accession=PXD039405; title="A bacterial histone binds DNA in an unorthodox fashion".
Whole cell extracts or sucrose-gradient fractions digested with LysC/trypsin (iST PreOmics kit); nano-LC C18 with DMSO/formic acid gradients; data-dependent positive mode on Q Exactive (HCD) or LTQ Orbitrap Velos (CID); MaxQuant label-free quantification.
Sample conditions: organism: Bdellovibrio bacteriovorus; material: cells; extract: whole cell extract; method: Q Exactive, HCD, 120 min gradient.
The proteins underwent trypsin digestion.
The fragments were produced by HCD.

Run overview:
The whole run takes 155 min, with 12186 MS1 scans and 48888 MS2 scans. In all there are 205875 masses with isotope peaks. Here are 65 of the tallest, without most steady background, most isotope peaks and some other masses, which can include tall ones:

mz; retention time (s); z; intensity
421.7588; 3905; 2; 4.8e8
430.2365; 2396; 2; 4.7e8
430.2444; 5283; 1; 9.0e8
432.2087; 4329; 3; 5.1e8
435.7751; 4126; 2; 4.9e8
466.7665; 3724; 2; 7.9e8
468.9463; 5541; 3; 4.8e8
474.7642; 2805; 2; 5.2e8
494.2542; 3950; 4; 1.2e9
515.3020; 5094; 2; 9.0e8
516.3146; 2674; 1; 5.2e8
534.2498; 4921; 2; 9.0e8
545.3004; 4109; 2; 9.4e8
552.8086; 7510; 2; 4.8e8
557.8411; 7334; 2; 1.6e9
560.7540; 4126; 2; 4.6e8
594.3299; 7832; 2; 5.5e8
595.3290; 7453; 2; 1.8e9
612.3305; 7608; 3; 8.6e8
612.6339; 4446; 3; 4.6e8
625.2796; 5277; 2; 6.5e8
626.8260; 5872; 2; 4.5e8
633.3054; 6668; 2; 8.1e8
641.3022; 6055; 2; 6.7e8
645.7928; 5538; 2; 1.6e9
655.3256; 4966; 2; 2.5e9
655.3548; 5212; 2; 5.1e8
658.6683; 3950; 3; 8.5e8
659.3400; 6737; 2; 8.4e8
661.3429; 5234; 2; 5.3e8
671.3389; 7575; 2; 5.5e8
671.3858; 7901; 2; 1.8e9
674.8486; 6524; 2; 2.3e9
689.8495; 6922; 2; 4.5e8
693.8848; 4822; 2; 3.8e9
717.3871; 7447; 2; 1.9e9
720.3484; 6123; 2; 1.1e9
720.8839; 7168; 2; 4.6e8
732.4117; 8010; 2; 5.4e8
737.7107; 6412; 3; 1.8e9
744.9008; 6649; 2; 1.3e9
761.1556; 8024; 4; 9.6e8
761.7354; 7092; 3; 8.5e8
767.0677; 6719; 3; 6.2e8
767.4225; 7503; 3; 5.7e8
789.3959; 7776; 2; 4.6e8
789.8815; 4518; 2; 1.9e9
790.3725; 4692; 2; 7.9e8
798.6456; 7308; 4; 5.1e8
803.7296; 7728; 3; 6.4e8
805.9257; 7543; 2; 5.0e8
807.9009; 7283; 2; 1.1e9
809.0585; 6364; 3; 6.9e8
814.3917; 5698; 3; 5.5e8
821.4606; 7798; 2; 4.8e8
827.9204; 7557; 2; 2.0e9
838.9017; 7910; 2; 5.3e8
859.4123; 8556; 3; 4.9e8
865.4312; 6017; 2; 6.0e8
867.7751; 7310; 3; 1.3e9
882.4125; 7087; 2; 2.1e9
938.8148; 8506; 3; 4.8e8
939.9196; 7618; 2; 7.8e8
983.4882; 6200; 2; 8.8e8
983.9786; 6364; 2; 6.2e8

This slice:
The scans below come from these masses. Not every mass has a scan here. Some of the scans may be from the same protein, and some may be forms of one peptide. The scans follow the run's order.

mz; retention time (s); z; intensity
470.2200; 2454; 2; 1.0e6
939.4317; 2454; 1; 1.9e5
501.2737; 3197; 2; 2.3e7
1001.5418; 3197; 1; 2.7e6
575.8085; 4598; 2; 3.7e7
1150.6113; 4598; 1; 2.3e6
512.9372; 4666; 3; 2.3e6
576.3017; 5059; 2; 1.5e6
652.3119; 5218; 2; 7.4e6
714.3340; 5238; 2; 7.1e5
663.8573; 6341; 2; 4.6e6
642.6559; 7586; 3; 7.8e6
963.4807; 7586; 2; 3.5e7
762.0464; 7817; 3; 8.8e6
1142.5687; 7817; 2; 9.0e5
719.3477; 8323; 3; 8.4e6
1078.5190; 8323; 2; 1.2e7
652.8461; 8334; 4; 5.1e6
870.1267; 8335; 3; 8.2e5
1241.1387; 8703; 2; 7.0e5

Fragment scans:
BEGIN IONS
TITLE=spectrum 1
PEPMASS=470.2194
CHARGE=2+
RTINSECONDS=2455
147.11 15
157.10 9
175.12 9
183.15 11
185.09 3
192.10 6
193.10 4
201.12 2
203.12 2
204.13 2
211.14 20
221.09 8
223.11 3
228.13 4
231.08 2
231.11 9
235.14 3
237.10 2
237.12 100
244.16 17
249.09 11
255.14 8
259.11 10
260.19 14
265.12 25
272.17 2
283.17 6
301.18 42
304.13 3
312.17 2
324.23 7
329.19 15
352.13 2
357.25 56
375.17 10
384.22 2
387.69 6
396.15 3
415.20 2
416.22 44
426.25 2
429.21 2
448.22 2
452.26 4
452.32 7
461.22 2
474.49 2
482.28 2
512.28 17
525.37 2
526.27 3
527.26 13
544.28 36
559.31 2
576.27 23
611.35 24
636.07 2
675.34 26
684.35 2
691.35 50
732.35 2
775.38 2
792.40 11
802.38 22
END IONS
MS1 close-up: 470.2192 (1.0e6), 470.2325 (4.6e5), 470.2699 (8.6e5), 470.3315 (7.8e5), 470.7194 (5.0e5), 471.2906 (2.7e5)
Sequence: M(ox)TFQSGPR
Reliability: 99%
Other possibilities: none
Annotated peaks: 175.12: y_1, 272.17: y_2, 329.19: y_3, 416.22: y_4, 544.28: y_5, 691.35: y_6, 792.40: y_7, 249.09: b_2, 396.15: b_3, 255.14: y_2-17, 312.17: y_3-17, 526.27: y_5-18, 527.26: y_5-17, 387.69: y_7-18^2+, 185.09: b_2-64, 231.08: b_2-18, 221.09: a_2, 461.22: prec-18^2+
Probably co-isolated: TYVGAM(ox)PGK [z=2] - 147.11: y_1, 204.13: y_2, 265.12: b_2, 301.18: y_3, 448.22: y_4, 576.27: y_6, 675.34: y_7

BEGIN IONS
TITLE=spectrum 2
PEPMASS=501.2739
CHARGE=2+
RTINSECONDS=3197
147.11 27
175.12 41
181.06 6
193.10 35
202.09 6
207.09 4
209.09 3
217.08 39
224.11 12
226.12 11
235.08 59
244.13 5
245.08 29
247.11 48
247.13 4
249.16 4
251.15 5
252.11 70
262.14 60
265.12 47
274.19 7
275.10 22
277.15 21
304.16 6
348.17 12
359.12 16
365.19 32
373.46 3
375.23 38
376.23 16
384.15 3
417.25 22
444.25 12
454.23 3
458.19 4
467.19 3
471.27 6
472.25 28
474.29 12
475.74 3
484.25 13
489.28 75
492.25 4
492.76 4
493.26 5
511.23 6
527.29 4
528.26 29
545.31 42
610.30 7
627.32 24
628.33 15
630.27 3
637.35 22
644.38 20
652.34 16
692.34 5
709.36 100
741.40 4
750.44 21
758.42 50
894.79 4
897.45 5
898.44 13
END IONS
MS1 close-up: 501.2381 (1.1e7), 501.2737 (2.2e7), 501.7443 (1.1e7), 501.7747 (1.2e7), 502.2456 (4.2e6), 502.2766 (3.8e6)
Sequence: NHLYVIDK
Reliability: 99%
Other possibilities: none
Annotated peaks: 147.11: y_1, 262.14: y_2, 375.23: y_3, 474.29: y_4, 637.35: y_5, 750.44: y_6, 444.25: y_7^2+, 252.11: b_2, 365.19: b_3, 528.26: b_4, 627.32: b_5, 244.13: y_2-18, 235.08: b_2-17, 348.17: b_3-17, 511.23: b_4-17, 610.30: b_5-17, 224.11: a_2, 492.76: prec-17^2+, 493.26: prec-17^2+ isotope
Probably co-isolated: DENVQLER [z=2] - 175.12: y_1, 245.08: b_2, 304.16: y_2, 359.12: b_3, 417.25: y_3, 458.19: b_4, 545.31: y_4, 644.38: y_5, 758.42: y_6

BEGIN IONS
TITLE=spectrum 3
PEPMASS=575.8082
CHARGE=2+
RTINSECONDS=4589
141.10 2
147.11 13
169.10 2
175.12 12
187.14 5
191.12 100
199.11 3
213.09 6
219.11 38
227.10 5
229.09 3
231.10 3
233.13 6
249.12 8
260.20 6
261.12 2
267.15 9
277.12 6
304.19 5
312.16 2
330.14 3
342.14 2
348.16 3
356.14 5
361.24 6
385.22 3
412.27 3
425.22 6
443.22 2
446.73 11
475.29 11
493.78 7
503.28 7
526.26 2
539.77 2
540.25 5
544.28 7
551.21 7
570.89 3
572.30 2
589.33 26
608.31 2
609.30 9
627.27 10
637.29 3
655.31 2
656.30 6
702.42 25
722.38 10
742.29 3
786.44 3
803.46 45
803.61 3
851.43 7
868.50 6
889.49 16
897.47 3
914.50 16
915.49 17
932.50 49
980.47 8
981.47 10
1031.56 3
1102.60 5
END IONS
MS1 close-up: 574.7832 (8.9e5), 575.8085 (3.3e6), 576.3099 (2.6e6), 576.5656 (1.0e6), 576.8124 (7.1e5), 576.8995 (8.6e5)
Sequence: AFETLNNTIK
Reliability: 99%
Other possibilities: none
Annotated peaks: 147.11: y_1, 260.20: y_2, 361.24: y_3, 475.29: y_4, 589.33: y_5, 702.42: y_6, 803.46: y_7, 932.50: y_8, 219.11: b_2, 348.16: b_3, 572.30: y_5-17, 786.44: y_7-17, 914.50: y_8-18, 544.28: b_5-18, 191.12: a_2, 213.09: int. ET-18, 229.09: int. NN, 231.10: int. ET, 249.12: int. FE-28, 277.12: int. FE, 330.14: int. NNT, 443.22: int. TLNN

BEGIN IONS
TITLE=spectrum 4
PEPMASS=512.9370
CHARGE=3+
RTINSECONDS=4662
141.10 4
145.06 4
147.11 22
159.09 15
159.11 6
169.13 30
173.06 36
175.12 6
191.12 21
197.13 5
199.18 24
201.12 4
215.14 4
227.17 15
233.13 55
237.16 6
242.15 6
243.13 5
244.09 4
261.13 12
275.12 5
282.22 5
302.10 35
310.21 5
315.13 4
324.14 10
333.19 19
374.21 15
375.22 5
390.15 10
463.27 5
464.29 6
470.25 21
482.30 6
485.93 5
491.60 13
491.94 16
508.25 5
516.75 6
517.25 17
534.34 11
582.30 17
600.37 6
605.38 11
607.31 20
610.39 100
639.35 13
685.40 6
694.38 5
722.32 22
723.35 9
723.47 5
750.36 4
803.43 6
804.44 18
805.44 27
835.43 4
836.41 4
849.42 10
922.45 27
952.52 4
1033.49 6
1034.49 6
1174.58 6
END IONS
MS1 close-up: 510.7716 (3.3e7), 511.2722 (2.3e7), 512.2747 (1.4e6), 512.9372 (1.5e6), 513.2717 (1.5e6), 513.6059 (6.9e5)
Sequence: M(ox)ILLQSIDHHWK
Reliability: 99%
Other possibilities: none
Annotated peaks: 147.11: y_1, 333.19: y_2, 470.25: y_3, 607.31: y_4, 722.32: y_5, 835.43: y_6, 922.45: y_7, 582.30: y_9^2+, 261.13: b_2, 374.21: b_3, 1033.49: y_8-17, 516.75: y_8-18^2+, 517.25: y_8-17^2+, 197.13: b_2-64, 310.21: b_3-64, 233.13: a_2, 491.60: prec-64^3+, 390.15: int. DHH, 159.09: imm. W, 491.94: prec-64^3+ isotope, 1034.49: y_8-17 isotope

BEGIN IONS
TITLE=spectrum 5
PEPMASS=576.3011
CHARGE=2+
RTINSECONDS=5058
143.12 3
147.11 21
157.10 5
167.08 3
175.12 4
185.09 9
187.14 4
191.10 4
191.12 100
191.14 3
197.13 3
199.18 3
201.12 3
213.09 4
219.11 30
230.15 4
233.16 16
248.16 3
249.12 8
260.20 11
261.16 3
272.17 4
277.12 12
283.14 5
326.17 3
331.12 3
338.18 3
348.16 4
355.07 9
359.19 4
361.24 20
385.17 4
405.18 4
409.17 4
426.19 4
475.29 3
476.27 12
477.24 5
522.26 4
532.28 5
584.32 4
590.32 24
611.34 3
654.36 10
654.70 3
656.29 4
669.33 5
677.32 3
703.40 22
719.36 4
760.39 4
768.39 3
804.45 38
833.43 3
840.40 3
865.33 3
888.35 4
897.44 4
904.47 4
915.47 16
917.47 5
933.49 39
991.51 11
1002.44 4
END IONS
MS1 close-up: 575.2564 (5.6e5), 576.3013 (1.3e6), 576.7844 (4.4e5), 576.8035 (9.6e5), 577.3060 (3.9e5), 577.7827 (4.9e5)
Against scan 3, the neutral mass is about 0.99 Da heavier. Recurring here: scan 3's b_2, b_3, y_1, y_2 and y_3. Shifted by that mass: scan 3's y_4 to 476.27, y_5 to 590.32, y_6 to 703.40, y_7 to 804.45, y_8 to 933.49.
Sequence: AFETLNN(deam)TIK
Reliability: 55%
Other possibilities: AFETLN(deam)NTIK (prob. 45%)
Same sequence; the site is what is uncertain.
Annotated peaks (best match): 147.11: y_1, 260.20: y_2, 361.24: y_3, 476.27: y_4, 590.32: y_5, 703.40: y_6, 804.45: y_7, 933.49: y_8, 219.11: b_2, 348.16: b_3, 915.47: y_8-18, 191.12: a_2, 249.12: int. FE-28, 277.12: int. FE, 331.12: int. NN(deam)T

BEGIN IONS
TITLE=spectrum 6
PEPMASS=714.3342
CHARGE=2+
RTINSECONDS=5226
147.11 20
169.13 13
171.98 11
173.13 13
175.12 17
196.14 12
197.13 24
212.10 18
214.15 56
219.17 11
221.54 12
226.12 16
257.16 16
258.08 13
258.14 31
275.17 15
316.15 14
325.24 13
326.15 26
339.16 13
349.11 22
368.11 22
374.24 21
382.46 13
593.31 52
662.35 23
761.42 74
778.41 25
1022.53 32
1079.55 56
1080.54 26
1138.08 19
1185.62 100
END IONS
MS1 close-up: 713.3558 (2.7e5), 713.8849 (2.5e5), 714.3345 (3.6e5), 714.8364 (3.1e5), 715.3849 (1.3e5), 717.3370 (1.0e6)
Sequence: NSM(ox)GPFFEQVQK
Reliability: 99%
Other possibilities: none
Annotated peaks: 147.11: y_1, 275.17: y_2, 374.24: y_3, 778.41: y_6, 1022.53: y_8, 1079.55: y_9, 349.11: b_3, 257.16: y_2-18, 258.14: y_2-17

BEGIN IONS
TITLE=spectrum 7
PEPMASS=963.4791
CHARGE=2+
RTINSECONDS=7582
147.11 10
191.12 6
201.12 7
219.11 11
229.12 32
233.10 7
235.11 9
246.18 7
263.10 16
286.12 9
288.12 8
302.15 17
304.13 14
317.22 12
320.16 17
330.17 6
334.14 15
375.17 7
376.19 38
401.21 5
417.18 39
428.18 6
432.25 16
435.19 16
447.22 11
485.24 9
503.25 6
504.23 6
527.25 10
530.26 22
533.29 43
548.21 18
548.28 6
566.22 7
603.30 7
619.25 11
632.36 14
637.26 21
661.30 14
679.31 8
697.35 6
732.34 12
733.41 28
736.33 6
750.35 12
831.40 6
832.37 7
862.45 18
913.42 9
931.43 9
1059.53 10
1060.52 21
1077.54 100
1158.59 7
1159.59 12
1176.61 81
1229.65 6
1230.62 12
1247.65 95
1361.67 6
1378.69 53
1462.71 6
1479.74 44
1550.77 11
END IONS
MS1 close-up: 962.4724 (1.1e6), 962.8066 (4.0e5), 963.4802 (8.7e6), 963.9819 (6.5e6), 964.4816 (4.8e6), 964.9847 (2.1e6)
Sequence: IDFATMAVNTETVTDAVK
Reliability: 99%
Other possibilities: none
Annotated peaks: 147.11: y_1, 246.18: y_2, 317.22: y_3, 432.25: y_4, 533.29: y_5, 632.36: y_6, 733.41: y_7, 862.45: y_8, 1077.54: y_10, 1176.61: y_11, 1247.65: y_12, 1378.69: y_13, 1479.74: y_14, 1550.77: y_15, 229.12: b_2, 376.19: b_3, 447.22: b_4, 679.31: b_6, 750.35: b_7, 1059.53: y_10-18, 1060.52: y_10-17, 1158.59: y_11-18, 1159.59: y_11-17, 1230.62: y_12-17, 1361.67: y_13-17, 1462.71: y_14-17, 530.26: b_5-18, 661.30: b_6-18, 732.34: b_7-18, 831.40: b_8-18, 201.12: a_2, 191.12: int. FA-28, 219.11: int. FA, 233.10: int. TM, 235.11: int. DF-28, 263.10: int. DF, 286.12: int. ATM-18, 288.12: int. TDA, 302.15: int. FAT-18, 304.13: int. ATM, 320.16: int. FAT, 330.17: int. ETV, 334.14: int. DFA, 375.17: int. ATMA, 435.19: int. DFAT

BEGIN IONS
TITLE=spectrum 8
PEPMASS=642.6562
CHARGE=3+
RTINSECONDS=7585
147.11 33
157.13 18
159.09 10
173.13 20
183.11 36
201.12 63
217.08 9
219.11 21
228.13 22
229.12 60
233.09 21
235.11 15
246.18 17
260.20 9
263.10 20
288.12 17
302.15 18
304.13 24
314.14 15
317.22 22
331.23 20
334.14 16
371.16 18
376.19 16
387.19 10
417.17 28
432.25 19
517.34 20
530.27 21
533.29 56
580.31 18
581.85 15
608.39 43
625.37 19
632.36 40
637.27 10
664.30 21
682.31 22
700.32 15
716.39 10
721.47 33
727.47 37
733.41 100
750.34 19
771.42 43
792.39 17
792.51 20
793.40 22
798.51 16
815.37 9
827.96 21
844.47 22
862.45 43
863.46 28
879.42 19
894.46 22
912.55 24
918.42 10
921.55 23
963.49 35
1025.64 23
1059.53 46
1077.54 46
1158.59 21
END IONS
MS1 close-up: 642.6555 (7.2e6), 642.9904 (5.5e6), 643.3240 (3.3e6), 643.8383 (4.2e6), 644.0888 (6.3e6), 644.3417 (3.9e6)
The same neutral mass as scan 7, at another charge and at about the same time. The peaks in common include that scan's y_2, y_3, y_4, y_5, y_6, y_7, y_8 and y_10.
Sequence: IDFATMAVNTETVTDAVK
Reliability: 99%
Other possibilities: none
Annotated peaks: 147.11: y_1, 246.18: y_2, 317.22: y_3, 432.25: y_4, 533.29: y_5, 632.36: y_6, 733.41: y_7, 862.45: y_8, 963.49: y_9, 1077.54: y_10, 229.12: b_2, 376.19: b_3, 750.34: b_7, 716.39: y_7-17, 1059.53: y_10-18, 1158.59: y_11-18, 530.27: b_5-18, 201.12: a_2, 217.08: int. TD, 219.11: int. FA, 233.09: int. TM, 235.11: int. DF-28, 263.10: int. DF, 288.12: int. TDA, 302.15: int. MAV, 304.13: int. ATM, 334.14: int. DFA, 387.19: int. VTDA

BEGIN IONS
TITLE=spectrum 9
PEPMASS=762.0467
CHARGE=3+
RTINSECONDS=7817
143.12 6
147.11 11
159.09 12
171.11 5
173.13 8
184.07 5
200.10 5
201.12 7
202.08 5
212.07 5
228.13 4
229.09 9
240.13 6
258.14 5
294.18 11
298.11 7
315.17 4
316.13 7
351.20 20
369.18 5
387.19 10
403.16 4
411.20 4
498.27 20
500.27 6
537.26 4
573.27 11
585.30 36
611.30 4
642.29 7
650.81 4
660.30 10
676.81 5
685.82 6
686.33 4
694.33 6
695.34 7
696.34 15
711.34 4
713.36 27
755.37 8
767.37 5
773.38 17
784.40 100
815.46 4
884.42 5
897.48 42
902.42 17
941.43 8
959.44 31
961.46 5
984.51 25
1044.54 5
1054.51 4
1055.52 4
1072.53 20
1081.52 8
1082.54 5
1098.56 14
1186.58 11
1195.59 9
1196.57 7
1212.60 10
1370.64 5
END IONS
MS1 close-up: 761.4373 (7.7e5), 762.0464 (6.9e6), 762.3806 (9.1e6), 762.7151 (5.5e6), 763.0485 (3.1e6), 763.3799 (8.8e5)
Sequence: KEEWSLEGLNNSLAQSFGFK
Reliability: 99%
Other possibilities: none
Annotated peaks: 147.11: y_1, 294.18: y_2, 351.20: y_3, 498.27: y_4, 585.30: y_5, 713.36: y_6, 784.40: y_7, 897.48: y_8, 984.51: y_9, 1098.56: y_10, 1212.60: y_11, 258.14: b_2, 387.19: b_3, 573.27: b_4, 660.30: b_5, 773.38: b_6, 902.42: b_7, 959.44: b_8, 1072.53: b_9, 1186.58: b_10, 650.81: b_11^2+, 694.33: b_12^2+, 695.34: y_6-18, 696.34: y_6-17, 767.37: y_7-17, 1081.52: y_10-17, 240.13: b_2-18, 369.18: b_3-18, 642.29: b_5-18, 755.37: b_6-18, 884.42: b_7-18, 941.43: b_8-18, 1054.51: b_9-18, 685.82: b_12-17^2+, 1044.54: a_9, 143.12: int. GL-28, 171.11: int. GL, 173.13: int. SL-28, 184.07: int. NS-18, 200.10: int. AQ, 201.12: int. SL, 202.08: int. NS, 228.13: int. LN, 229.09: int. NN, 298.11: int. NNS-18, 315.17: int. NSL, 316.13: int. NNS, 403.16: int. EWS, 159.09: imm. W, 1055.52: b_9-18 isotope

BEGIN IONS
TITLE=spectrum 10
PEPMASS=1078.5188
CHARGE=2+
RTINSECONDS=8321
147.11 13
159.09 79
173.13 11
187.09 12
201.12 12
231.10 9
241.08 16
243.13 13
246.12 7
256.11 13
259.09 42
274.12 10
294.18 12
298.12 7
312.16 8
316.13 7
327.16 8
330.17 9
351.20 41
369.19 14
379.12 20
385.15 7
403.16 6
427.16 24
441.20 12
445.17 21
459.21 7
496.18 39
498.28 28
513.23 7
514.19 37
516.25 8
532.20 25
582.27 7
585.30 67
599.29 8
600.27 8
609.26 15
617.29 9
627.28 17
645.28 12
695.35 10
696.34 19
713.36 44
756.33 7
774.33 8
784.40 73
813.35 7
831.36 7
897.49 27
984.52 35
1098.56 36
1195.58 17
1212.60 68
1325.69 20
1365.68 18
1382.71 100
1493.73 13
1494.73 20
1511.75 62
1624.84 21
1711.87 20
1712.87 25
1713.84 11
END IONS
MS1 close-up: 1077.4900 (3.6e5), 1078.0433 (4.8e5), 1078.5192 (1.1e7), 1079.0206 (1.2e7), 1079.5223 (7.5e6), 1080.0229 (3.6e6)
Relative to scan 9, the neutral mass is about 128.10 Da lighter. The peaks in common include that scan's y_3, y_5, y_6, y_7, y_8, y_9, y_10 and y_11. Moved by the same mass: scan 9's b_3 to 259.09 (b_2 here), b_4 to 445.17 (b_3 here), b_5 to 532.20 (b_4 here), b_6 to 645.28 (b_5 here), b_7 to 774.33 (b_6 here).
Sequence: EEWSLEGLNNSLAQSFGFK
Reliability: 99%
Other possibilities: none
Annotated peaks: 147.11: y_1, 294.18: y_2, 351.20: y_3, 585.30: y_5, 713.36: y_6, 784.40: y_7, 897.49: y_8, 984.52: y_9, 1098.56: y_10, 1212.60: y_11, 1325.69: y_12, 1382.71: y_13, 1511.75: y_14, 1624.84: y_15, 1711.87: y_16, 259.09: b_2, 445.17: b_3, 532.20: b_4, 645.28: b_5, 774.33: b_6, 831.36: b_7, 695.35: y_6-18, 696.34: y_6-17, 1195.58: y_11-17, 1365.68: y_13-17, 1493.73: y_14-18, 1494.73: y_14-17, 241.08: b_2-18, 427.16: b_3-18, 514.19: b_4-18, 627.28: b_5-18, 231.10: a_2, 617.29: a_5, 173.13: int. SL-28, 201.12: int. SL, 243.13: int. LE, 246.12: int. WS-28, 256.11: int. WS-18, 274.12: int. WS, 298.12: int. NNS-18, 312.16: int. SLE-18, 316.13: int. NNS, 330.17: int. SLE, 403.16: int. EWS, 516.25: int. EWSL, 159.09: imm. W, 1712.87: y_16 isotope

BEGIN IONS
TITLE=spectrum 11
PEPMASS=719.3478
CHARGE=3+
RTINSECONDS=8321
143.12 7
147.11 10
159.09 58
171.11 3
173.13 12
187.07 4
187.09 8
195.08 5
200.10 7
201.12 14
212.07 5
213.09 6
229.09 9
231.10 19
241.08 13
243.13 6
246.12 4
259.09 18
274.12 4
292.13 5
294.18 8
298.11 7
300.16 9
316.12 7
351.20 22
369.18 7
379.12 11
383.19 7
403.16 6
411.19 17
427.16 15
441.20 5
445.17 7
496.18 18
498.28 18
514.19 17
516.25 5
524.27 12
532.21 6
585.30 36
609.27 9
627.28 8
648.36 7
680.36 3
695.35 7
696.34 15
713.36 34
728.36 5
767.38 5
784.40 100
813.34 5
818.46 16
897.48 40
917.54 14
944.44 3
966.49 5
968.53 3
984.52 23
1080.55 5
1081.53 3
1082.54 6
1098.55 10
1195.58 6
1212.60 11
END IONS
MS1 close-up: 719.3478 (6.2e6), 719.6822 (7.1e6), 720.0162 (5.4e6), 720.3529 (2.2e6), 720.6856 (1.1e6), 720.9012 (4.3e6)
Same neutral mass as scan 10, in a different charge state and at about the same time. The peaks in common include scan 10's y_3, y_5, y_6, y_7, y_8, y_9, y_10 and y_11.
Sequence: EEWSLEGLNNSLAQSFGFK
Reliability: 99%
Other possibilities: none
Annotated peaks: 147.11: y_1, 294.18: y_2, 351.20: y_3, 498.28: y_4, 585.30: y_5, 713.36: y_6, 784.40: y_7, 897.48: y_8, 984.52: y_9, 1098.55: y_10, 1212.60: y_11, 259.09: b_2, 445.17: b_3, 532.21: b_4, 944.44: b_8, 695.35: y_6-18, 696.34: y_6-17, 767.38: y_7-17, 1080.55: y_10-18, 1081.53: y_10-17, 1195.58: y_11-17, 241.08: b_2-18, 427.16: b_3-18, 514.19: b_4-18, 627.28: b_5-18, 813.34: b_7-18, 231.10: a_2, 143.12: int. GL-28, 171.11: int. GL, 173.13: int. SL-28, 187.07: int. EG, 200.10: int. AQ, 201.12: int. SL, 229.09: int. NN, 243.13: int. LE, 246.12: int. WS-28, 274.12: int. WS, 292.13: int. SFG, 298.11: int. NNS-18, 300.16: int. LEG, 316.12: int. NNS, 403.16: int. EWS, 159.09: imm. W

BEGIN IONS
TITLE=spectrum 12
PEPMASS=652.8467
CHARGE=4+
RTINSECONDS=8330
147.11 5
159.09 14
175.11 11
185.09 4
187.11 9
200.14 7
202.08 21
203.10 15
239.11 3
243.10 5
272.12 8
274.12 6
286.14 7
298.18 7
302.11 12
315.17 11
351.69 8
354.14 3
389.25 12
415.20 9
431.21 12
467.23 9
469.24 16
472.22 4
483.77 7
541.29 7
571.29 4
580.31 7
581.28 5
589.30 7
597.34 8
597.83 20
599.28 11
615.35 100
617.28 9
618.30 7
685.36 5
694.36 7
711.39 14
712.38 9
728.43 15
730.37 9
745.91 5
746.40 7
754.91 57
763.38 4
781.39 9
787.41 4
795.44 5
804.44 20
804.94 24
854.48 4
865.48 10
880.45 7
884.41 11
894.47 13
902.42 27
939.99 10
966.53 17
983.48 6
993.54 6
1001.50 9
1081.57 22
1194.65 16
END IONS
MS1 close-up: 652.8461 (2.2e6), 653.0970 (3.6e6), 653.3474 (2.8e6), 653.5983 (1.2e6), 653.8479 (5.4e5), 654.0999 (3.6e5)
Sequence: TTLDWLGDVVSNLLDTHIPEGGKK
Reliability: 99%
Other possibilities: none
Annotated peaks: 147.11: y_1, 389.25: y_4, 615.35: y_6, 728.43: y_7, 865.48: y_8, 966.53: y_9, 483.77: y_9^2+, 1081.57: y_10, 541.29: y_10^2+, 1194.65: y_11, 597.83: y_11^2+, 711.39: y_13^2+, 754.91: y_14^2+, 804.44: y_15^2+, 939.99: y_18^2+, 203.10: b_2, 431.21: b_4, 730.37: b_6, 787.41: b_7, 902.42: b_8, 1001.50: b_9, 597.34: y_6-18, 745.91: y_14-18^2+, 746.40: y_14-17^2+, 795.44: y_15-18^2+, 185.09: b_2-18, 298.18: b_3-18, 599.28: b_5-18, 884.41: b_8-18, 983.48: b_9-18, 175.11: a_2, 187.11: int. VS, 202.08: int. SN, 239.11: int. TH, 272.12: int. GDV, 274.12: int. DW-28, 286.14: int. LGD, 302.11: int. DW, 315.17: int. SNL, 354.14: int. DTH, 415.20: int. LDW, 469.24: int. PEGGK, 472.22: int. DWLG, 159.09: imm. W, 804.94: y_15^2+ isotope

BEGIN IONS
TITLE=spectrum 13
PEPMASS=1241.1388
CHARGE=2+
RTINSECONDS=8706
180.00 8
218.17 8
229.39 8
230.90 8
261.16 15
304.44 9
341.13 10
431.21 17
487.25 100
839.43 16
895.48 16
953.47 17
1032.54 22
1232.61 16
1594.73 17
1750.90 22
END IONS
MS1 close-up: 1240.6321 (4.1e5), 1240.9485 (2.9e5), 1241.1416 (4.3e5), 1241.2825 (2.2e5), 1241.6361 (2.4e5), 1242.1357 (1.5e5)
Sequence: TTLDWLGDVVSNLLDTHIPEGGK as its M+1 isotope
Reliability: 60%
Other possibilities: none
Annotated peaks: 261.16: y_3, 487.25: y_5, 953.47: y_9, 1750.90: y_17, 431.21: b_4

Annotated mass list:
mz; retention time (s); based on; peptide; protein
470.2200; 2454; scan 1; M(ox)TFQSGPR; secA
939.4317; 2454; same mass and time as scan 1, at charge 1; M(ox)TFQSGPR; secA
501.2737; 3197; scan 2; NHLYVIDK; secA
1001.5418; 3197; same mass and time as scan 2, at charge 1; NHLYVIDK; secA
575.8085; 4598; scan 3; AFETLNNTIK; secA
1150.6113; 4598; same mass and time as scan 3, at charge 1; AFETLNNTIK; secA
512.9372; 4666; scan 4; M(ox)ILLQSIDHHWK; secA
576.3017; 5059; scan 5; AFETLNN(deam)TIK (site uncertain); secA
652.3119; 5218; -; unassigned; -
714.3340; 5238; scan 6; NSM(ox)GPFFEQVQK; secA
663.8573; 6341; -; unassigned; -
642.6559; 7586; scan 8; IDFATMAVNTETVTDAVK; secA
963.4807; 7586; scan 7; IDFATMAVNTETVTDAVK; secA
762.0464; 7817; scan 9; KEEWSLEGLNNSLAQSFGFK; secA
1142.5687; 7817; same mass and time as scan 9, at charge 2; KEEWSLEGLNNSLAQSFGFK; secA
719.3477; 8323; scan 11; EEWSLEGLNNSLAQSFGFK; secA
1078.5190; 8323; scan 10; EEWSLEGLNNSLAQSFGFK; secA
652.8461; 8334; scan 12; TTLDWLGDVVSNLLDTHIPEGGKK; secA
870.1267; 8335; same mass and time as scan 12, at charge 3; TTLDWLGDVVSNLLDTHIPEGGKK; secA
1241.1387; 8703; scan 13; TTLDWLGDVVSNLLDTHIPEGGK as its M+1 isotope (uncertain); secA, if the peptide is right

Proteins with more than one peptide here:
- Scans 1, 2, 3, 4, 5, 6, 7, 8, 9, 10, 11 and 12: 9 peptides of Protein translocase subunit SecA (secA, Q6MR29). These scans cover residues 662-722, 734-765, 791-800 and 861-868 of its 889 residues. Scan 13 may belong here too.